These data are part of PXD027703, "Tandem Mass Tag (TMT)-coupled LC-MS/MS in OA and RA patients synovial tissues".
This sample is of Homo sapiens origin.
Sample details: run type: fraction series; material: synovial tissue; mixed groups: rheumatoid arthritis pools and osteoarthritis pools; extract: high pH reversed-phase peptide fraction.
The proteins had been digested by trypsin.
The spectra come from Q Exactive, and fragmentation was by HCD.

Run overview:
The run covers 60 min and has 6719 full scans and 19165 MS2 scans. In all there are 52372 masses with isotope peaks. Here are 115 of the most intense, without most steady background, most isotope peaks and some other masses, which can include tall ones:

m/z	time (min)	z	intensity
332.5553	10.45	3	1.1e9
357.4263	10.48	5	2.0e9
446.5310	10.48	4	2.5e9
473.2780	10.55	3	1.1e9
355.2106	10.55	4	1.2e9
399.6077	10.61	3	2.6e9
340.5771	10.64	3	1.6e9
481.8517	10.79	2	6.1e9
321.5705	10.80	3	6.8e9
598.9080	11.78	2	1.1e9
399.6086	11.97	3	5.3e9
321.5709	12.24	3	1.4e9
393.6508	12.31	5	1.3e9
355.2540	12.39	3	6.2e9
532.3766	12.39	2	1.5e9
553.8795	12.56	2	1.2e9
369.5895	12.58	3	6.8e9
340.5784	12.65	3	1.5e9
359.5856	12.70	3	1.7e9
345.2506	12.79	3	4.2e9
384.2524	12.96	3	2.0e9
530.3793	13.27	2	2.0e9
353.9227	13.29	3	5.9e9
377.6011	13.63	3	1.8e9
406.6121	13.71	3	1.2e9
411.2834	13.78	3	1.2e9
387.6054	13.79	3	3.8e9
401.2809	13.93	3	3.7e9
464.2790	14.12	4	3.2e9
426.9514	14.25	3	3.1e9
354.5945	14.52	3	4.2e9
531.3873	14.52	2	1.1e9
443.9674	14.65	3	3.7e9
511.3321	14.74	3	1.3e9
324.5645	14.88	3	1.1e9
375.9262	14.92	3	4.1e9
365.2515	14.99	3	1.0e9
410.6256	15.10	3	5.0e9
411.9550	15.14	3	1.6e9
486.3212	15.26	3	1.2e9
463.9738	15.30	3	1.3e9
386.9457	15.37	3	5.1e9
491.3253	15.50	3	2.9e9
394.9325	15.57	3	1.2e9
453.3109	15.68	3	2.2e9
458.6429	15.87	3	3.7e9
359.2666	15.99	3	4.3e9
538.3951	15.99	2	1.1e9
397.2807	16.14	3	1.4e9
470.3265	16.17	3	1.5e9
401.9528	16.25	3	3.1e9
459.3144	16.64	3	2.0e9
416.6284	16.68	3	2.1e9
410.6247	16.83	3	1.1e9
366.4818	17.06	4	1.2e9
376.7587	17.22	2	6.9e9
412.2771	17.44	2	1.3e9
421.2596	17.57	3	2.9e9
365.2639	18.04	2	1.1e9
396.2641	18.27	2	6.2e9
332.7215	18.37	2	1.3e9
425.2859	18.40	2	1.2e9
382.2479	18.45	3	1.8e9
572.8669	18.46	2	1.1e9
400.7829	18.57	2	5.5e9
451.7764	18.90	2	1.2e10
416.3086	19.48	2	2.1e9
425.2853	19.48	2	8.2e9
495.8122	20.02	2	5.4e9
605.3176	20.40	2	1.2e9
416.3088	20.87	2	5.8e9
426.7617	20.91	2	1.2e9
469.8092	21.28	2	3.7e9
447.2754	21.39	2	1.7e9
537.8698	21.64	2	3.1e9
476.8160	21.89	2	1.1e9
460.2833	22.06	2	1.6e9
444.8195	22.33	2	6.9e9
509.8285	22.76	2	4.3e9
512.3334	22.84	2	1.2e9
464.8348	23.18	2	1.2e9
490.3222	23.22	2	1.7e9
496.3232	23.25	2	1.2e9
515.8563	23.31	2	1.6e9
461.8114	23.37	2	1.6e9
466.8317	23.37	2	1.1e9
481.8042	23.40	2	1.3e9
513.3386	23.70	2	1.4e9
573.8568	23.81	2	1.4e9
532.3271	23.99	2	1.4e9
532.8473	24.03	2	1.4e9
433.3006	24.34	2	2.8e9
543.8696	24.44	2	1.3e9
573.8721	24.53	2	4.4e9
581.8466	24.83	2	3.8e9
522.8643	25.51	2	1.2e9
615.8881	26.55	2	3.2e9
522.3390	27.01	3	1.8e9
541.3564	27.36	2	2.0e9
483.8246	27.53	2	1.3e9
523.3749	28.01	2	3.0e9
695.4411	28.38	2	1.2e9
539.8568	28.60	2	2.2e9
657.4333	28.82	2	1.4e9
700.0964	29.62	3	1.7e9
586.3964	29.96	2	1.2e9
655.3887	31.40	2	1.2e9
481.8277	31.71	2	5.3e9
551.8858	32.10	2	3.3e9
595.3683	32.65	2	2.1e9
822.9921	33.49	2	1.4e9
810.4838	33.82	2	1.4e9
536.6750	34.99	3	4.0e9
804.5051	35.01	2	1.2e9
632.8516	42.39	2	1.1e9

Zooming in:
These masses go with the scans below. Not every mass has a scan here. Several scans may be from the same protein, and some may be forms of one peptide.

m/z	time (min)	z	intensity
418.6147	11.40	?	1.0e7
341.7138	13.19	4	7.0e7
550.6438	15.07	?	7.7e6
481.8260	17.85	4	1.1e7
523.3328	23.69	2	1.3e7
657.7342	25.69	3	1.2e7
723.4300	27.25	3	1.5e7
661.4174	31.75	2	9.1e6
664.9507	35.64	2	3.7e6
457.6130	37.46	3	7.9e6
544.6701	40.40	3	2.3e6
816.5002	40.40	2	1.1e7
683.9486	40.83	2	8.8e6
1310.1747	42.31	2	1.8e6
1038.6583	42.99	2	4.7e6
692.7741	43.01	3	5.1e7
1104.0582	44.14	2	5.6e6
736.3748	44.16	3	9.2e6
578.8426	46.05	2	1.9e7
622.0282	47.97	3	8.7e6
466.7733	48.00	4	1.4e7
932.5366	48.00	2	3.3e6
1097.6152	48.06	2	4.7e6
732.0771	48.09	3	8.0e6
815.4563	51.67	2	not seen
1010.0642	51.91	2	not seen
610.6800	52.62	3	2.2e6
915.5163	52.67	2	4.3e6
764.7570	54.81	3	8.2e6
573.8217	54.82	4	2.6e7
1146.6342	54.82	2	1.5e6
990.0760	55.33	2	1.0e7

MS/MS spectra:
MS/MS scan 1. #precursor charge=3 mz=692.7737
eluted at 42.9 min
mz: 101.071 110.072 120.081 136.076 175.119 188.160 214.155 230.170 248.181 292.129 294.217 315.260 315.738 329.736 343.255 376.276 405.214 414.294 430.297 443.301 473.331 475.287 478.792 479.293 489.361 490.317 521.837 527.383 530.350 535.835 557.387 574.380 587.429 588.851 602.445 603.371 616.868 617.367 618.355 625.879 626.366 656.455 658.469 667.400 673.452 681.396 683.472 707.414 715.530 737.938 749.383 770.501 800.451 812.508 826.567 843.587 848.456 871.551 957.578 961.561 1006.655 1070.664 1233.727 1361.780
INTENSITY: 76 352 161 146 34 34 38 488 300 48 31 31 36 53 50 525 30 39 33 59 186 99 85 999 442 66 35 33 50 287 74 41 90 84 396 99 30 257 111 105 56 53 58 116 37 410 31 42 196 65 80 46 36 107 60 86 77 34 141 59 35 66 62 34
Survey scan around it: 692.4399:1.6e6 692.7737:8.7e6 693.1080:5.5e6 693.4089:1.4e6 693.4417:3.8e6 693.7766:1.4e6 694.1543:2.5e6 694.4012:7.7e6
Peak identities: 376.276 = y1; 489.361 = y2; 602.445 = y3; 715.530 = y4; 843.587 = y5; 1006.655 = y6; 587.429 = b1; 294.217 = b1++; 658.469 = b2; 329.736 = b2++; 957.578 = b5; 479.293 = b5++; 1070.664 = b6; 535.835 = b6++; 1233.727 = b7; 617.367 = b7++; 1361.780 = b8; 681.396 = b8++; 737.938 = b9++; 826.567 = y5-NH3; 292.129 = int YQ; 405.214 = int LYQ; 101.071 = imm. Q; 136.076 = imm. Y; 230.170 = cleaved tag
Peptide: [+229.1629]-K[+229.1629]APSDLYQIILK[+229.1629] - 0.99
Protein: Calpain-1 catalytic subunit (CAPN1, P07384)

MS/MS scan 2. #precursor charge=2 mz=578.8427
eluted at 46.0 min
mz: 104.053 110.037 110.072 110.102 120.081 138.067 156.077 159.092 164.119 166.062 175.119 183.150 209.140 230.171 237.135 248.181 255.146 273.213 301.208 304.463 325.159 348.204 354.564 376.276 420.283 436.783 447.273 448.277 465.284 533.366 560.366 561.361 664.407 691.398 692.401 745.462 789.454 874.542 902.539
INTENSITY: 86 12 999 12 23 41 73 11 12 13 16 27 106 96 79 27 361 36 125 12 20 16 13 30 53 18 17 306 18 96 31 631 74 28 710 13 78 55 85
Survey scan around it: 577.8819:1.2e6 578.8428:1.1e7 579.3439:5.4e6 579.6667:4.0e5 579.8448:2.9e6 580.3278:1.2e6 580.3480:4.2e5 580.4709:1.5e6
Peak identities: 255.146 = y2; 465.284 = y4; 301.208 = b1; 448.277 = b2; 561.361 = b3; 692.401 = b4; 789.454 = b5; 902.539 = b6; 237.135 = y2-H2O; 447.273 = y4-H2O; 273.213 = a1; 420.283 = a2; 533.366 = a3; 664.407 = a4; 874.542 = a6; 348.204 = int PIH; 104.053 = imm. M; 110.072 = imm. H; 120.081 = imm. F; 230.171 = cleaved tag
Peptide: [+229.1629]-AFLMPIHV - 0.99
Protein: Plasma membrane ascorbate-dependent reductase CYBRD1 (CYBRD1, Q53TN4)

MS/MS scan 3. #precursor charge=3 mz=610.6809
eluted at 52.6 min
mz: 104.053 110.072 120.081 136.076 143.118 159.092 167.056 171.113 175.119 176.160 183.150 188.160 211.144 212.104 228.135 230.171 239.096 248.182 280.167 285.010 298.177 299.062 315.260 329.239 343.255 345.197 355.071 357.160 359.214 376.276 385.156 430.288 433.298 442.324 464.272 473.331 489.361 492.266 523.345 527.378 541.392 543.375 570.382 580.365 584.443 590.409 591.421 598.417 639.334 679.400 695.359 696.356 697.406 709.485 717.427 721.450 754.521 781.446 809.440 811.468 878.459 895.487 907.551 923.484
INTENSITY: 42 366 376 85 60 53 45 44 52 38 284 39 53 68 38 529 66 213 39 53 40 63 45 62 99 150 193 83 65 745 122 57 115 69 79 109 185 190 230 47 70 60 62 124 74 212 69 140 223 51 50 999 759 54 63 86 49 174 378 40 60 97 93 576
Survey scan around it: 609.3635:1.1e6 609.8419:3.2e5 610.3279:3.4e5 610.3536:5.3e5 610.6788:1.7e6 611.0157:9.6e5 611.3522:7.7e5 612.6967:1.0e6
Peak identities: 376.276 = y1; 523.345 = y2; 697.406 = y4; 907.551 = y6; 345.197 = b1; 492.266 = b2; 639.334 = b3; 696.356 = b4; 809.440 = b5; 923.484 = b6; 679.400 = y4-H2O; 464.272 = a2; 781.446 = a5; 895.487 = a6; 143.118 = int GI-CO; 171.113 = int GI; 183.150 = int PI-CO; 211.144 = int PI; 212.104 = int NP; 228.135 = int IN; 280.167 = int PIS-H2O; 298.177 = int PIS; 120.081 = imm. F; 230.171 = cleaved tag
Peptide: [+229.1629]-DFFGINPISSFK[+229.1629] - 0.99
Protein: Sarcalumenin (SRL, Q86TD4)

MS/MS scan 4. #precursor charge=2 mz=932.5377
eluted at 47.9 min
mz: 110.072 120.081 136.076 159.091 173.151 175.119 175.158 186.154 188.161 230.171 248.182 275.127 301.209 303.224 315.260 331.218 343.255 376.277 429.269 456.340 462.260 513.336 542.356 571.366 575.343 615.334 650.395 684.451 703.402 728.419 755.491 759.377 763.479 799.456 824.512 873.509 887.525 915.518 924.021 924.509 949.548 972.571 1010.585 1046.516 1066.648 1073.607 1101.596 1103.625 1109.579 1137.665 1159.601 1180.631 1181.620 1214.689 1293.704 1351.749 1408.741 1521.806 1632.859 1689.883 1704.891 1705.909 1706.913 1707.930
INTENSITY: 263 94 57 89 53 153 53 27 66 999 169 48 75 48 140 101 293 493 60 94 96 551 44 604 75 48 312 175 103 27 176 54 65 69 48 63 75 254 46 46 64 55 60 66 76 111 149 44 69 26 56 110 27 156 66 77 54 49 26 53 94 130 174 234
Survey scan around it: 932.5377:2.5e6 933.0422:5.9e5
Peak identities: 376.277 = y1; 513.336 = y2; 650.395 = y3; 763.479 = y4; 1180.631 = y7; 1293.704 = y8; 1408.741 = y9; 343.255 = b1; 456.340 = b2; 571.366 = b3; 684.451 = b4; 755.491 = b5; 915.518 = b6; 1101.596 = b7; 1214.689 = b8; 1351.749 = b9; 315.260 = a1; 887.525 = a6; 1073.607 = a7; 924.021 = precursor-NH3++; 275.127 = int HH; 110.072 = imm. H; 159.091 = imm. W; 230.171 = cleaved tag
Peptide: [+229.1629]-LLDIAC[+57.0215]WIHHK[+229.1629] - 0.99
Protein: Cathepsin D (CTSD, P07339)
Probable co-eluting peptide: [+229.1629]-TMLQIGVMPMLNER, charge 2, m/z 931.50; its peaks: 175.119 = y1; 462.260 = b2; 575.343 = b3; 703.402 = b4; 873.509 = b6; 972.571 = b7; 1046.516 = y9; 1103.625 = b8; 1159.601 = y10

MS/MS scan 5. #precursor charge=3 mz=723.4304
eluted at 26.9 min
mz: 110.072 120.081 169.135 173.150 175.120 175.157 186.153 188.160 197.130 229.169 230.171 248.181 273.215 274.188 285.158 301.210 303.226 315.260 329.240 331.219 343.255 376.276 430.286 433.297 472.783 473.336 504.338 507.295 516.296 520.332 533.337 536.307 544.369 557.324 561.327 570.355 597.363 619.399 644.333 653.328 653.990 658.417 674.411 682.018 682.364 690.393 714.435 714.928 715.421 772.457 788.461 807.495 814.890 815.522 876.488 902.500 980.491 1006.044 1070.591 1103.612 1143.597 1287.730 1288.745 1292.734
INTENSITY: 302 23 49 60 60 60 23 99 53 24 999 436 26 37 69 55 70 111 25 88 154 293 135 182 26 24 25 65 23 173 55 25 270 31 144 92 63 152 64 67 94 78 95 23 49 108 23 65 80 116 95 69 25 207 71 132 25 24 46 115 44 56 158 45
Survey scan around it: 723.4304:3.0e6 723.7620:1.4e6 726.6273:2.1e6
Peak identities: 376.276 = y1; 433.297 = y2; 570.355 = y3; 301.210 = b1; 597.363 = b4; 807.495 = b6; 472.783 = b7++; 516.296 = b8++; 507.295 = b8-H2O++; 557.324 = b9-NH3++; 273.215 = a1; 110.072 = imm. H; 230.171 = cleaved tag
Peptide: [+229.1629]-APQAPLHSVVQQLHGK[+229.1629] - 0.99
Protein: Ribosomal protein S6 kinase alpha-1 (RPS6KA1, Q15418)

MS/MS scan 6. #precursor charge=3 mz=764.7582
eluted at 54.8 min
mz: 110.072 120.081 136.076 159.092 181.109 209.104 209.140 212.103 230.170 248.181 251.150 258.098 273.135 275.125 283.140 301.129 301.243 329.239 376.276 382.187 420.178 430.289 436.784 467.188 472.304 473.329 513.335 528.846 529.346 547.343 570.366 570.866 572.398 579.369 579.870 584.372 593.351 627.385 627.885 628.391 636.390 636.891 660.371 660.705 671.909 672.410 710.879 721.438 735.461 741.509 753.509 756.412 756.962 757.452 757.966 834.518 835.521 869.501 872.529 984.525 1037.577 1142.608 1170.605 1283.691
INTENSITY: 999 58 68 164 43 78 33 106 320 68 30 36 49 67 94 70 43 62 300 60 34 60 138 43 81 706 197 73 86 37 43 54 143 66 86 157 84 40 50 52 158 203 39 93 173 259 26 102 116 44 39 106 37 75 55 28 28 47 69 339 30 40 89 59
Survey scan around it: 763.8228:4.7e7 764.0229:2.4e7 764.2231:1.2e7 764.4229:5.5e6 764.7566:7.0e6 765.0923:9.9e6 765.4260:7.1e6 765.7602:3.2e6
Peak identities: 376.276 = y1; 473.329 = y2; 572.398 = y3; 735.461 = y4; 872.529 = y5; 329.239 = b1; 430.289 = b2; 593.351 = b3; 756.412 = b4; 869.501 = b5; 984.525 = b6; 1170.605 = b7; 1283.691 = b8; 710.879 = b9++; 301.243 = a1; 1142.608 = a7; 251.150 = int IH; 273.135 = int HY-CO; 275.125 = int HH; 301.129 = int HY; 110.072 = imm. H; 136.076 = imm. Y; 159.092 = imm. W; 230.170 = cleaved tag
Peptide: [+229.1629]-VTYYLDWIHHYVPK[+229.1629] - 0.99
Protein: Tryptase beta-2 (TPSB2, P20231) (or a close relative)

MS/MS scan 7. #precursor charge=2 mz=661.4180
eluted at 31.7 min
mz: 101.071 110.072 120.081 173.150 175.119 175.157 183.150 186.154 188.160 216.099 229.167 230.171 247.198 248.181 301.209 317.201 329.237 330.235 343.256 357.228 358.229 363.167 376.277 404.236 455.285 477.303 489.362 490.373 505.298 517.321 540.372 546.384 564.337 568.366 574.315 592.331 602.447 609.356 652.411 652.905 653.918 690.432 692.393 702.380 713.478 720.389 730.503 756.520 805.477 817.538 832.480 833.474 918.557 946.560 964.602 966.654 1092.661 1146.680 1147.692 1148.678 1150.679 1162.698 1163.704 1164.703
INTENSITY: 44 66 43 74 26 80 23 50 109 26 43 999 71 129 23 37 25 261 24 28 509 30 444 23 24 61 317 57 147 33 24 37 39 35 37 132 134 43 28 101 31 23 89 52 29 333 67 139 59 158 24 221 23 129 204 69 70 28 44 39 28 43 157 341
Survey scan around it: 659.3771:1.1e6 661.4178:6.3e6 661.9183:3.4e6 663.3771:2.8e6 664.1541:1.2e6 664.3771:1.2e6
Peak identities: 376.277 = y1; 489.362 = y2; 602.447 = y3; 730.503 = y4; 817.538 = y5; 964.602 = y6; 358.229 = b1; 505.298 = b2; 592.331 = b3; 720.389 = b4; 833.474 = b5; 946.560 = b6; 713.478 = y4-NH3; 574.315 = b3-H2O; 702.380 = b4-H2O; 330.235 = a1; 477.303 = a2; 564.337 = a3; 692.393 = a4; 805.477 = a5; 918.557 = a6; 652.411 = precursor-H2O++; 652.905 = precursor-NH3++; 216.099 = int SQ; 363.167 = int FSQ; 101.071 = imm. Q; 120.081 = imm. F; 230.171 = cleaved tag
Peptide: [+229.1629]-QFSQILK[+229.1629] - 0.99
Protein: 1,4-alpha-glucan-branching enzyme (GBE1, Q04446)

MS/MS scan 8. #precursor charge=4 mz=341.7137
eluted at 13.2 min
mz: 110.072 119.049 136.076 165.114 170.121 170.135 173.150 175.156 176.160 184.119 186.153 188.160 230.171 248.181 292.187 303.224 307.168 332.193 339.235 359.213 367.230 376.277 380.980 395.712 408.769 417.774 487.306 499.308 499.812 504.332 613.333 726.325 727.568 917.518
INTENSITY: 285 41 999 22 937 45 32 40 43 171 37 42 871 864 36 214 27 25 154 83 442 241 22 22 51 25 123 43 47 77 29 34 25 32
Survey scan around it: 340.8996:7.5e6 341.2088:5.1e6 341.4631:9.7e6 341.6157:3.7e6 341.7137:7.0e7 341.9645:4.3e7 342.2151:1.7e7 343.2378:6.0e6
Peak identities: -
Peptide: no reliable match

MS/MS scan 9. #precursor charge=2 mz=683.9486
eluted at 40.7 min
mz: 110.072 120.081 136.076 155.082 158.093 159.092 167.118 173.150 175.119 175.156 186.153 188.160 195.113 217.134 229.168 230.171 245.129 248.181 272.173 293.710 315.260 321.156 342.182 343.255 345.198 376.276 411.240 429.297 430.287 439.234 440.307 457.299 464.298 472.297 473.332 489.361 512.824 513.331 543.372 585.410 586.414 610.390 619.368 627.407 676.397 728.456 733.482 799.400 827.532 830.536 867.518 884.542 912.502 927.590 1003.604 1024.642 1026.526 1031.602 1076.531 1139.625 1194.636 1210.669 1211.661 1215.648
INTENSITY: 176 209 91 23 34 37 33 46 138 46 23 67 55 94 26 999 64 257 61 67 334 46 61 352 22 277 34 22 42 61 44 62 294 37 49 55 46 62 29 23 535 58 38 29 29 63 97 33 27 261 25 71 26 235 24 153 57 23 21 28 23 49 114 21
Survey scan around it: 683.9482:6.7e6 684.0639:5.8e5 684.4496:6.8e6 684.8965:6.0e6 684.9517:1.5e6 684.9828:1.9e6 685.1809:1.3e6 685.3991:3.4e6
Peak identities: 376.276 = y1; 489.361 = y2; 586.414 = y3; 733.482 = y4; 830.536 = y5; 927.590 = y6; 464.298 = y6++; 1024.642 = y7; 512.824 = y7++; 343.255 = b1; 440.307 = b2; 315.260 = a1; 167.118 = int PP-CO; 195.113 = int PP; 217.134 = int PF-CO; 245.129 = int PF; 342.182 = int PPF; 439.234 = int PPPF; 120.081 = imm. F; 230.171 = cleaved tag
Peptide: [+229.1629]-LPPPFPLK[+229.1629] - 0.99
Protein: Tryptase beta-2 (TPSB2, P20231) (or a close relative)
Probable co-eluting peptide: [+229.1629]-LNLGTVGFYR, charge 2, m/z 684.90; its peaks: 175.119 = y1; 457.299 = b2; 627.407 = b4; 728.456 = b5; 884.542 = b7; 912.502 = y8

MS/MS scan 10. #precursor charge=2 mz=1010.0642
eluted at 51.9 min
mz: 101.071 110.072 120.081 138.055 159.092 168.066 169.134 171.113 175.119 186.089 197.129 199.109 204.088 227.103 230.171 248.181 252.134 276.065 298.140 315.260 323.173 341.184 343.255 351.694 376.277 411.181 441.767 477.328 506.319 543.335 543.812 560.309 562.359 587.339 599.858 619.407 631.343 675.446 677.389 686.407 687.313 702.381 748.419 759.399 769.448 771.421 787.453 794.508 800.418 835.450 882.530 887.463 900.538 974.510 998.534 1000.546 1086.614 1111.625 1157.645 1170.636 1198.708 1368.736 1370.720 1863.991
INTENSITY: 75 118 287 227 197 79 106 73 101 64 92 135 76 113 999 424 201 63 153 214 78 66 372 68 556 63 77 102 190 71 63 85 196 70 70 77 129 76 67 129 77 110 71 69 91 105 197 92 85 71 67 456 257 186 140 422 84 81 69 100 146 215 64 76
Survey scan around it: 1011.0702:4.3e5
Peak identities: 376.277 = y1; 677.389 = y3; 748.419 = y4; 835.450 = y5; 998.534 = y6; 343.255 = b1; 506.319 = b2; 619.407 = b3; 315.260 = a1; 159.092 = imm. W; 230.171 = cleaved tag
Peptide: [+229.1629]-LYITTSLYSAWDK[+229.1629] - 0.99
Protein: Methanethiol oxidase (SELENBP1, Q13228)

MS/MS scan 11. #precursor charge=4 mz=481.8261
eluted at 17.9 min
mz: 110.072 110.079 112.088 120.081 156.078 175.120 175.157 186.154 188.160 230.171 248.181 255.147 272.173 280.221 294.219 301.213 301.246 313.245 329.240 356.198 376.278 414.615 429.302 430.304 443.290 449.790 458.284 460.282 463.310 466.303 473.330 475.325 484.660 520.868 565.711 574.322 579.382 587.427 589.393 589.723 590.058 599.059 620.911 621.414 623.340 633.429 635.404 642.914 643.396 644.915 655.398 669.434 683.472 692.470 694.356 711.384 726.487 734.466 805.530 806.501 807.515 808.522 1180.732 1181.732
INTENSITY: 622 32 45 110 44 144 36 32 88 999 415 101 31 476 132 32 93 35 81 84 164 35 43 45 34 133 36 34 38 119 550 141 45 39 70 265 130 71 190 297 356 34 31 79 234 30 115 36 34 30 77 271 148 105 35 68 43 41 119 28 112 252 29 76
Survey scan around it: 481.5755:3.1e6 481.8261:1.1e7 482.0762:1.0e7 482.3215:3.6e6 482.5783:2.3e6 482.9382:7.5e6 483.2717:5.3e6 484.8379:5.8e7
Peak identities: 376.278 = y1; 473.330 = y2; 683.472 = y4; 520.868 = y5++; 620.911 = y7++; 669.434 = y8++; 587.427 = b1; 294.219 = b1++; 621.414 = b5++; 414.615 = b5+++; 726.487 = b7++; 484.660 = b7+++; 230.171 = cleaved tag
Peptide: [+229.1629]-K[+229.1629]PAEK[+229.1629]PLPK[+229.1629] - 0.99
Protein: Hepatoma-derived growth factor-related protein 2 (HDGFL2, Q7Z4V5)

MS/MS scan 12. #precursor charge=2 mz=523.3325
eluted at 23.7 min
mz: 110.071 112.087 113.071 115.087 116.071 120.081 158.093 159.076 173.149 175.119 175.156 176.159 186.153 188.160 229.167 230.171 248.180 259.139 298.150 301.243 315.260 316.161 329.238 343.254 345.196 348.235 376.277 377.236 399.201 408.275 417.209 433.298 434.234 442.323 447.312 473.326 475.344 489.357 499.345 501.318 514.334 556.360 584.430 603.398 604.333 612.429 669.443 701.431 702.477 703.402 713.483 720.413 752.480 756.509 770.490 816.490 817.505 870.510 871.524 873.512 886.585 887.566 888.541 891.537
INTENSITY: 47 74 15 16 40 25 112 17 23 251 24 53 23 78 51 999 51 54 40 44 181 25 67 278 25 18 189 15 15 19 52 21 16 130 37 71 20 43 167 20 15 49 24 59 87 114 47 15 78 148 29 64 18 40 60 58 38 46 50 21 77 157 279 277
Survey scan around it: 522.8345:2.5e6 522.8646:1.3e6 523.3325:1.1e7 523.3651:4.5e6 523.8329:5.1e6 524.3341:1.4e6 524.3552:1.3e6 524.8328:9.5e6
Peak identities: 175.119 = y1; 434.234 = y4; 604.333 = y6; 703.402 = y7; 343.254 = b1; 442.323 = b2; 499.345 = b3; 612.429 = b4; 713.483 = b5; 770.490 = b6; 158.093 = y1-NH3; 259.139 = y2-NH3; 316.161 = y3-NH3; 417.209 = y4-NH3; 752.480 = b6-H2O; 315.260 = a1; 584.430 = a4; 514.334 = precursor-H2O++; 112.087 = imm. R-NH3; 230.171 = cleaved tag
Peptide: [+229.1629]-LVGLTGTR - 0.99
Protein: Protein SCO1 homolog, mitochondrial (SCO1, O75880)

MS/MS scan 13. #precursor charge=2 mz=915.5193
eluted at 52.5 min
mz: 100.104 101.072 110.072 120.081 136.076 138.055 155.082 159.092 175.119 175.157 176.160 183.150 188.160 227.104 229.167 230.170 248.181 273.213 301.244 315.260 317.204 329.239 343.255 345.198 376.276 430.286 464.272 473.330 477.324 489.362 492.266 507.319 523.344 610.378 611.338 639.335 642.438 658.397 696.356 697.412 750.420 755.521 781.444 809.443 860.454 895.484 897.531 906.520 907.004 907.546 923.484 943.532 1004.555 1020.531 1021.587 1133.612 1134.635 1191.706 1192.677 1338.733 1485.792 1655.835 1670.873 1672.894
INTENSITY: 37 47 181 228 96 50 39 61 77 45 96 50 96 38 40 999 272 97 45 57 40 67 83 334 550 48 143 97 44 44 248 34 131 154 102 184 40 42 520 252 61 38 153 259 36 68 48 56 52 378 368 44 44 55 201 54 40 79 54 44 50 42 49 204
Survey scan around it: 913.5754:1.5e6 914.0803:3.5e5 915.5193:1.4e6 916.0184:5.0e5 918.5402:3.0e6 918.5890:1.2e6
The same neutral mass as scan 3, in a different charge state and at about the same time. Recurring here: scan 3's b3, b4, b5, b6, y1, y2, y4 and y6.
Peak identities: 376.276 = y1; 523.344 = y2; 610.378 = y3; 697.412 = y4; 907.546 = y6; 1021.587 = y7; 1191.706 = y9; 345.198 = b1; 492.266 = b2; 639.335 = b3; 696.356 = b4; 809.443 = b5; 923.484 = b6; 1020.531 = b7; 1133.612 = b8; 1004.555 = y7-NH3; 317.204 = a1; 464.272 = a2; 611.338 = a3; 781.444 = a5; 895.484 = a6; 907.004 = precursor-NH3++; 120.081 = imm. F; 230.170 = cleaved tag
Peptide: [+229.1629]-DFFGINPISSFK[+229.1629] - 0.99
Protein: Sarcalumenin (SRL, Q86TD4)

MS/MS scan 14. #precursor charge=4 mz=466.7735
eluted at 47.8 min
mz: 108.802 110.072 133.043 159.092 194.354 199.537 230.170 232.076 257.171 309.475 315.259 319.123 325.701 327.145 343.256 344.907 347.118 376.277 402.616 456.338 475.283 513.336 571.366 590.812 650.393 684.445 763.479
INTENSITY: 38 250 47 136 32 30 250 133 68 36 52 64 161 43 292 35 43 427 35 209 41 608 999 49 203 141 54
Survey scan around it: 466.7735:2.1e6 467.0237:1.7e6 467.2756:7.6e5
The same neutral mass as scan 4, at another charge and at about the same time. The peaks in common include scan 4's b1, b2, b3, b4, y1, y2, y3 and y4.
Peak identities: 376.277 = y1; 513.336 = y2; 257.171 = y2++; 650.393 = y3; 325.701 = y3++; 763.479 = y4; 475.283 = y5++; 590.812 = y7++; 343.256 = b1; 456.338 = b2; 571.366 = b3; 684.445 = b4; 315.259 = a1; 232.076 = int AC[+57.0215]; 319.123 = int C[+57.0215]W-CO; 347.118 = int C[+57.0215]W; 110.072 = imm. H; 133.043 = imm. C(cam); 159.092 = imm. W; 230.170 = cleaved tag
Peptide: [+229.1629]-LLDIAC[+57.0215]WIHHK[+229.1629] - 0.99
Protein: Cathepsin D (CTSD, P07339)

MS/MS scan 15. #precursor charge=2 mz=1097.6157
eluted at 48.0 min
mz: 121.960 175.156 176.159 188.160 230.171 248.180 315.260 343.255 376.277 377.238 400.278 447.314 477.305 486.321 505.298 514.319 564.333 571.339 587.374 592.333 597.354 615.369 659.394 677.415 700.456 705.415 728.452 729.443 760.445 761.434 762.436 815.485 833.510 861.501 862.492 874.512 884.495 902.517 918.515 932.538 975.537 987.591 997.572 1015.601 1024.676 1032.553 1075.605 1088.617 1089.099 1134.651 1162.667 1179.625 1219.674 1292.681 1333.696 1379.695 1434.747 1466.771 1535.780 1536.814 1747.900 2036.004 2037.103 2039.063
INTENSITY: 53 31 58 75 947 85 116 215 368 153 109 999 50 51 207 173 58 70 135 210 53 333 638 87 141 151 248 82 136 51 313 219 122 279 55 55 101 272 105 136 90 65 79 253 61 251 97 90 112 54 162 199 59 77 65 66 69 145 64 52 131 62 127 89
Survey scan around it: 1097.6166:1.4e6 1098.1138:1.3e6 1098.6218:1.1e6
Peak identities: 376.277 = y1; 447.314 = y2; 659.394 = y4; 760.445 = y5; 918.515 = y7; 975.537 = y8; 1032.553 = y9; 1179.625 = y10; 1466.771 = y13; 343.255 = b1; 400.278 = b2; 514.319 = b3; 615.369 = b4; 728.452 = b5; 815.485 = b6; 902.517 = b7; 1015.601 = b8; 1162.667 = b9; 1747.900 = b16; 597.354 = b4-H2O; 315.260 = a1; 486.321 = a3; 587.374 = a4; 700.456 = a5; 1088.617 = precursor-H2O++; 1089.099 = precursor-NH3++; 230.171 = cleaved tag
Peptide: [+229.1629]-LGNTISSLFGGGTTPDAK[+229.1629] - 0.99
Protein: Hypoxia up-regulated protein 1 (HYOU1, Q9Y4L1)

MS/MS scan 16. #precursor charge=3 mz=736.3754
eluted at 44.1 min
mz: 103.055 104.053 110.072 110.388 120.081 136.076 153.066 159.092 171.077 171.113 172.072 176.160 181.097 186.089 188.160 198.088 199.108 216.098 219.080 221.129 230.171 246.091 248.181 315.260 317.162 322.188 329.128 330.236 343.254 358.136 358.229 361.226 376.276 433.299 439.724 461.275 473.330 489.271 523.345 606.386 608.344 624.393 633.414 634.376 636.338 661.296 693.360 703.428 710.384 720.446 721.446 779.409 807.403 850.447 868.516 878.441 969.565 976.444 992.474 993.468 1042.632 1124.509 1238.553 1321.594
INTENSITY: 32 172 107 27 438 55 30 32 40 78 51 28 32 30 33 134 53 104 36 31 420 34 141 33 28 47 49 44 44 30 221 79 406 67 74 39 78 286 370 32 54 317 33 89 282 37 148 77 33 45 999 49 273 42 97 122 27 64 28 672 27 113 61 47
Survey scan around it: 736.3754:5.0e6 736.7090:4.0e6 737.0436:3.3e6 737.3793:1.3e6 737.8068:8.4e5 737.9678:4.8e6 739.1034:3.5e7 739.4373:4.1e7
Peak identities: 376.276 = y1; 523.345 = y2; 624.393 = y3; 721.446 = y4; 361.226 = y4++; 868.516 = y5; 969.565 = y6; 358.229 = b1; 489.271 = b2; 636.338 = b3; 693.360 = b4; 807.403 = b5; 878.441 = b6; 993.468 = b7; 1124.509 = b8; 1238.553 = b9; 606.386 = y3-H2O; 976.444 = b7-NH3; 1321.594 = b10-H2O; 330.236 = a1; 461.275 = a2; 608.344 = a3; 779.409 = a5; 850.447 = a6; 171.113 = int PT-CO; 172.072 = int GN; 181.097 = int PT-H2O; 186.089 = int NA; 198.088 = int NT-H2O; 199.108 = int PT; 216.098 = int NT; 246.091 = int MN; 358.136 = int GNAD; 104.053 = imm. M; 120.081 = imm. F; 230.171 = cleaved tag
Peptide: [+229.1629]-QMFGNADMNTFPTFK[+229.1629] - 0.99
Protein: ATP synthase peripheral stalk subunit F6, mitochondrial (ATP5PF, P18859)

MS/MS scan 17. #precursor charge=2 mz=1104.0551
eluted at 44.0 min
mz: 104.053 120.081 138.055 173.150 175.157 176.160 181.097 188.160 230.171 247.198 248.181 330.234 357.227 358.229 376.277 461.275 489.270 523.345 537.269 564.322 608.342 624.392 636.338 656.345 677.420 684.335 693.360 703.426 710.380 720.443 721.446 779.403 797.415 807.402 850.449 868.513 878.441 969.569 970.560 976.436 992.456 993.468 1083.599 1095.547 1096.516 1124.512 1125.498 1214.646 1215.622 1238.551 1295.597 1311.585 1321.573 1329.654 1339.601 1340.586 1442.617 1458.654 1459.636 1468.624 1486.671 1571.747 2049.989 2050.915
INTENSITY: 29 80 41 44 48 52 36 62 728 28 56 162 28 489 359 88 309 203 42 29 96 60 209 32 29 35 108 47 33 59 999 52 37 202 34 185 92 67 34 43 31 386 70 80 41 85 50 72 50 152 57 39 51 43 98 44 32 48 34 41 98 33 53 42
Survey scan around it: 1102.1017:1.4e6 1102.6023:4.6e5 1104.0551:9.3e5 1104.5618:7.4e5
The same neutral mass as scan 16, at another charge and at about the same time. Recurring here: that scan's b8, b9, y1, y2, y3, y4, y5 and y6.
Peak identities: 376.277 = y1; 523.345 = y2; 624.392 = y3; 721.446 = y4; 868.513 = y5; 969.569 = y6; 1083.599 = y7; 1214.646 = y8; 358.229 = b1; 489.270 = b2; 636.338 = b3; 693.360 = b4; 807.402 = b5; 878.441 = b6; 993.468 = b7; 1124.512 = b8; 1238.551 = b9; 1339.601 = b10; 1486.671 = b11; 976.436 = b7-NH3; 330.234 = a1; 461.275 = a2; 608.342 = a3; 779.403 = a5; 850.449 = a6; 1096.516 = a8; 1095.547 = precursor-NH3++; 104.053 = imm. M; 120.081 = imm. F; 230.171 = cleaved tag
Peptide: [+229.1629]-QMFGNADMNTFPTFK[+229.1629] - 0.99
Protein: ATP synthase peripheral stalk subunit F6, mitochondrial (ATP5PF, P18859)

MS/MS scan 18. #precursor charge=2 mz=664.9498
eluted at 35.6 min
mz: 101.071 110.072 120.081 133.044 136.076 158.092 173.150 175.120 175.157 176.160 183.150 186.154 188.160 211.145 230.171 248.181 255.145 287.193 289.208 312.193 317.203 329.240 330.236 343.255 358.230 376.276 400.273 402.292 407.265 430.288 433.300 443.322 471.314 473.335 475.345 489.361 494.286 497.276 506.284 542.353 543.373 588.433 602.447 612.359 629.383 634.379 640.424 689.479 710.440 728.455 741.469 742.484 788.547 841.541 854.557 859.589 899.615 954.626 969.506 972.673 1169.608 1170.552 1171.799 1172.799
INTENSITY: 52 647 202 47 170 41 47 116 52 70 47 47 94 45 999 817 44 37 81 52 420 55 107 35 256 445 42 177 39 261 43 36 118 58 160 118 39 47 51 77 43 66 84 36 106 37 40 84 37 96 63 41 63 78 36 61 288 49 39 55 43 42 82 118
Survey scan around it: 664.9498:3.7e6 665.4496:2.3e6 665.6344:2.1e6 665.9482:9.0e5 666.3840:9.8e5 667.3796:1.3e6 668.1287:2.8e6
Peak identities: 376.276 = y1; 475.345 = y2; 588.433 = y3; 689.479 = y4; 899.615 = y6; 317.203 = b1; 430.288 = b2; 640.424 = b4; 741.469 = b5; 854.557 = b6; 289.208 = a1; 402.292 = a2; 312.193 = int PLT; 230.171 = cleaved tag
Peptide: [+229.1629]-SIPLTIVK[+229.1629] - 0.99
Protein: Arginine--tRNA ligase, cytoplasmic (RARS1, P54136)

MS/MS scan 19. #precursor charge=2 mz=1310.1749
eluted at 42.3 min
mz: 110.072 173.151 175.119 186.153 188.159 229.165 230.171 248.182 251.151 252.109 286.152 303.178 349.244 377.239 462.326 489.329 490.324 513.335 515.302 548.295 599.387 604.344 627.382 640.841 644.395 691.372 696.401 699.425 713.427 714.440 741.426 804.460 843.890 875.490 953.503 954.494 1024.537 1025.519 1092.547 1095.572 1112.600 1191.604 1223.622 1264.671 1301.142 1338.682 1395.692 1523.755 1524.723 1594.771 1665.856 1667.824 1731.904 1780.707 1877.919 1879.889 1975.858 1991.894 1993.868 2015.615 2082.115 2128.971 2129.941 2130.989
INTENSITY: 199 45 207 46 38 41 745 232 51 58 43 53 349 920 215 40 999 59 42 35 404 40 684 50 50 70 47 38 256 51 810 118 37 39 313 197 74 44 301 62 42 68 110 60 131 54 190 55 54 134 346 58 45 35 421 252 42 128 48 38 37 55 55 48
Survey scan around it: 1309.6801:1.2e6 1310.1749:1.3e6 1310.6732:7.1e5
Peak identities: 175.119 = y1; 303.178 = y2; 604.344 = y5; 691.372 = y6; 804.460 = y7; 875.490 = y8; 1092.547 = y10; 1191.604 = y11; 1338.682 = y12; 1395.692 = y13; 1523.755 = y14; 1594.771 = y15; 1665.856 = y16; 1877.919 = y18; 377.239 = b1; 490.324 = b2; 627.382 = b3; 741.426 = b4; 953.503 = b6; 1024.537 = b7; 1095.572 = b8; 1223.622 = b9; 286.152 = y2-NH3; 349.244 = a1; 462.326 = a2; 599.387 = a3; 713.427 = a4; 1301.142 = precursor-NH3++; 251.151 = int LH; 252.109 = int HN; 110.072 = imm. H; 230.171 = cleaved tag
Peptide: [+229.1629]-FLHNPDAAQGFVGC[+57.0215]ALSSTIQR isolated at M+1 - 0.99
Protein: Methanethiol oxidase (SELENBP1, Q13228)

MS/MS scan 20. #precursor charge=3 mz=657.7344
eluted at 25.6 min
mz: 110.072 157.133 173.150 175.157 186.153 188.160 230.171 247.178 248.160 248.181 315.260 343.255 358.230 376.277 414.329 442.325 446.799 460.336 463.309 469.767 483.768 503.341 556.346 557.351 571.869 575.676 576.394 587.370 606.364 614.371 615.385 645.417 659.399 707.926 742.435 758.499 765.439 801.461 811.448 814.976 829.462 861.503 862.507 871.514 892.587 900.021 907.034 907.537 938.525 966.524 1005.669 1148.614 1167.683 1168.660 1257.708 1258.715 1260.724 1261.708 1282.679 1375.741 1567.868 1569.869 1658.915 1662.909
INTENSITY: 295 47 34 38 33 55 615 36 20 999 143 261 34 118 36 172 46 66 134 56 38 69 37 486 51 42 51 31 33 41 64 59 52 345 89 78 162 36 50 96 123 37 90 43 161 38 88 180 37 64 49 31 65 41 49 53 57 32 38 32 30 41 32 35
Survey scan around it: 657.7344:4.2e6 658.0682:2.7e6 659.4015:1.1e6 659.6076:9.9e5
Peak identities: -
Peptide: no peptide assigned

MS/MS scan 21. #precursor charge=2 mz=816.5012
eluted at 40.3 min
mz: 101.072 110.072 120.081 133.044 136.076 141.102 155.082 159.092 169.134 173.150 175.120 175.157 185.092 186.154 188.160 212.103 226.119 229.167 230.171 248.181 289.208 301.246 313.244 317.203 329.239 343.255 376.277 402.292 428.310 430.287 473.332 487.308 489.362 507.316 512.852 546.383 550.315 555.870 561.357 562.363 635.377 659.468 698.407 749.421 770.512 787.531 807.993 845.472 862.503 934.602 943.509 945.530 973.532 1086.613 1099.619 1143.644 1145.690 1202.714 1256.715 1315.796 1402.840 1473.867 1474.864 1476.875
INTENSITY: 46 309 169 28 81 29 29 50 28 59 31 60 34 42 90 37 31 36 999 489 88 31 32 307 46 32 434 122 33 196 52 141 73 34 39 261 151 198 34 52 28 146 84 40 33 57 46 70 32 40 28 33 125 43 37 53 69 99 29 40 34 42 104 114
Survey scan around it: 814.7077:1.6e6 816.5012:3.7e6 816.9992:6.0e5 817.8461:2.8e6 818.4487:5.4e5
Peak identities: 376.277 = y1; 489.362 = y2; 546.383 = y3; 659.468 = y4; 787.531 = y5; 934.602 = y6; 1145.690 = y8; 1202.714 = y9; 1315.796 = y10; 317.203 = b1; 430.287 = b2; 487.308 = b3; 698.407 = b5; 845.472 = b6; 973.532 = b7; 1086.613 = b8; 1143.644 = b9; 1256.715 = b10; 289.208 = a1; 402.292 = a2; 807.993 = precursor-NH3++; 155.082 = int GP; 212.103 = int PN; 101.072 = imm. Q; 120.081 = imm. F; 230.171 = cleaved tag
Peptide: [+229.1629]-SIGPNFQLGLK[+229.1629] - 0.99
Protein: Calponin-3 (CNN3, Q15417)

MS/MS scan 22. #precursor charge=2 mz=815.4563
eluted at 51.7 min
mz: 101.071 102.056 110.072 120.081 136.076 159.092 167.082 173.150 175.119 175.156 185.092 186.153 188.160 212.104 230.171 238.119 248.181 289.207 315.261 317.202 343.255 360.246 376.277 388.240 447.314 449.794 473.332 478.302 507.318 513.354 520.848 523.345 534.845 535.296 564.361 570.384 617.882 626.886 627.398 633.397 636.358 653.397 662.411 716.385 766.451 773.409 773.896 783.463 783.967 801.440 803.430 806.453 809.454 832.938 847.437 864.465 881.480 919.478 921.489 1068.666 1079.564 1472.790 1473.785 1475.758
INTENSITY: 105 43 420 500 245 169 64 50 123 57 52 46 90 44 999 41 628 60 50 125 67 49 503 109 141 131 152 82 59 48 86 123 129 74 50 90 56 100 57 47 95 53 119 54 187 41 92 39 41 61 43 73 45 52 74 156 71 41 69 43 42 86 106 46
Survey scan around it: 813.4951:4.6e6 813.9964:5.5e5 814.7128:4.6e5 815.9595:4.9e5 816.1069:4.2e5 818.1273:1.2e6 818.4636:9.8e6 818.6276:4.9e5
Peak identities: 376.277 = y1; 523.345 = y2; 766.451 = y4; 881.480 = y5; 317.202 = b1; 388.240 = b2; 636.358 = b4; 864.465 = b6; 921.489 = b7; 289.207 = a1; 360.246 = a2; 507.318 = a3; 806.453 = precursor-H2O++; 120.081 = imm. F; 159.092 = imm. W; 230.171 = cleaved tag
Peptide: [+229.1629]-SAFTLDGWFK[+229.1629] - 0.99
Protein: Malonate--CoA ligase ACSF3, mitochondrial (ACSF3, Q4G176)

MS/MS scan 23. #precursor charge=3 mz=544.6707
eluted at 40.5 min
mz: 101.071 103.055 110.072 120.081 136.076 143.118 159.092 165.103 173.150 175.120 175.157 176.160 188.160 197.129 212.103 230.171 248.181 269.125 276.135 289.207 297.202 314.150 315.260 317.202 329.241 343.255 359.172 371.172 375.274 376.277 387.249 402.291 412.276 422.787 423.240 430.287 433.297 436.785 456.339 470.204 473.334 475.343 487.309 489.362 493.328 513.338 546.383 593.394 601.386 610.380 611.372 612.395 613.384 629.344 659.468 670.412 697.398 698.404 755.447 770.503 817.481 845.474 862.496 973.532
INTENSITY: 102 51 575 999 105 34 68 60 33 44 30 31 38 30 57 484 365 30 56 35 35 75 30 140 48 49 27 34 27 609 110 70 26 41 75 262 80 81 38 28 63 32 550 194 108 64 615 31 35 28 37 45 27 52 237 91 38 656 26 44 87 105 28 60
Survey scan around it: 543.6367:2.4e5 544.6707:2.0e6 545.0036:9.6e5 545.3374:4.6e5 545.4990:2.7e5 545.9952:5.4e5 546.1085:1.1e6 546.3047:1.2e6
Same neutral mass as scan 21, at another charge and at about the same time. Shared peaks include scan 21's b3, b5, b6, b7, y1, y2, y3 and y4.
Peak identities: 376.277 = y1; 489.362 = y2; 546.383 = y3; 659.468 = y4; 317.202 = b1; 430.287 = b2; 487.309 = b3; 698.404 = b5; 845.474 = b6; 973.532 = b7; 770.503 = y5-NH3; 412.276 = b2-H2O; 289.207 = a1; 402.291 = a2; 670.412 = a5; 817.481 = a6; 212.103 = int PN; 269.125 = int GPN; 276.135 = int FQ; 359.172 = int PNF; 101.071 = imm. Q; 120.081 = imm. F; 230.171 = cleaved tag
Peptide: [+229.1629]-SIGPNFQLGLK[+229.1629] - 0.99
Protein: Calponin-3 (CNN3, Q15417)

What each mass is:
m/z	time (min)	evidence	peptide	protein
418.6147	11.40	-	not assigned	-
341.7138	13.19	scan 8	not assigned	-
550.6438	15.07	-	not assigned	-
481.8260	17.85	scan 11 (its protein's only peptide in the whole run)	[+229.1629]-K[+229.1629]PAEK[+229.1629]PLPK[+229.1629]	HDGFL2 (rests on one peptide)
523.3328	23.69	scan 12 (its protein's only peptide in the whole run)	[+229.1629]-LVGLTGTR	SCO1 (rests on one peptide)
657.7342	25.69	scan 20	not assigned	-
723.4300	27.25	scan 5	[+229.1629]-APQAPLHSVVQQLHGK[+229.1629]	RPS6KA1
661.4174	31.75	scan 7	[+229.1629]-QFSQILK[+229.1629]	GBE1
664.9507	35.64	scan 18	[+229.1629]-SIPLTIVK[+229.1629]	RARS1
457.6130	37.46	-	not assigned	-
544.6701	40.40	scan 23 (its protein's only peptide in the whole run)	[+229.1629]-SIGPNFQLGLK[+229.1629]	CNN3 (rests on one peptide)
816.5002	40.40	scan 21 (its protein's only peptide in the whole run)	[+229.1629]-SIGPNFQLGLK[+229.1629]	CNN3 (rests on one peptide)
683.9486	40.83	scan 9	[+229.1629]-LPPPFPLK[+229.1629]	TPSB2 (or a close relative)
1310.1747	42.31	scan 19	[+229.1629]-FLHNPDAAQGFVGC[+57.0215]ALSSTIQR isolated at M+1	SELENBP1
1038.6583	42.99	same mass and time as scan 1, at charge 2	[+229.1629]-K[+229.1629]APSDLYQIILK[+229.1629]	CAPN1
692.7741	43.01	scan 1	[+229.1629]-K[+229.1629]APSDLYQIILK[+229.1629]	CAPN1
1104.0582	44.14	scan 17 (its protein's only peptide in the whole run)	[+229.1629]-QMFGNADMNTFPTFK[+229.1629]	ATP5PF (rests on one peptide)
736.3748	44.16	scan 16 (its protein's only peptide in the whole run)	[+229.1629]-QMFGNADMNTFPTFK[+229.1629]	ATP5PF (rests on one peptide)
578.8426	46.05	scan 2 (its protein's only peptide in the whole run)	[+229.1629]-AFLMPIHV	CYBRD1 (rests on one peptide)
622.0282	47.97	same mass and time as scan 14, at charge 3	[+229.1629]-LLDIAC[+57.0215]WIHHK[+229.1629]	CTSD
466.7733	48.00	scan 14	[+229.1629]-LLDIAC[+57.0215]WIHHK[+229.1629]	CTSD
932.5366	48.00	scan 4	[+229.1629]-LLDIAC[+57.0215]WIHHK[+229.1629]	CTSD
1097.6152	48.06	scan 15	[+229.1629]-LGNTISSLFGGGTTPDAK[+229.1629]	HYOU1
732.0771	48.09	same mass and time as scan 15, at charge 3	[+229.1629]-LGNTISSLFGGGTTPDAK[+229.1629]	HYOU1
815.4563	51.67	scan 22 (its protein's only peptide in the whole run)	[+229.1629]-SAFTLDGWFK[+229.1629]	ACSF3 (rests on one peptide)
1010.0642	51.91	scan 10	[+229.1629]-LYITTSLYSAWDK[+229.1629]	SELENBP1
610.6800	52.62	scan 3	[+229.1629]-DFFGINPISSFK[+229.1629]	SRL
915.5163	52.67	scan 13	[+229.1629]-DFFGINPISSFK[+229.1629]	SRL
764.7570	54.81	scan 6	[+229.1629]-VTYYLDWIHHYVPK[+229.1629]	TPSB2 (or a close relative)
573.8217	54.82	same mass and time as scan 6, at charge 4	[+229.1629]-VTYYLDWIHHYVPK[+229.1629]	TPSB2 (or a close relative)
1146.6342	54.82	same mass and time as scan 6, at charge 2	[+229.1629]-VTYYLDWIHHYVPK[+229.1629]	TPSB2 (or a close relative)
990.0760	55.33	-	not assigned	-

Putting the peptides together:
- Scans 6 and 9: 2 peptides of Tryptase beta-2 (TPSB2, P20231). These scans cover residues 169-176 and 260-273 of its 275 residues. Each could also come from a close relative.
- Scans 10 and 19: 2 peptides of Methanethiol oxidase (SELENBP1, Q13228). These scans cover residues 255-276 and 399-411 of its 472 residues.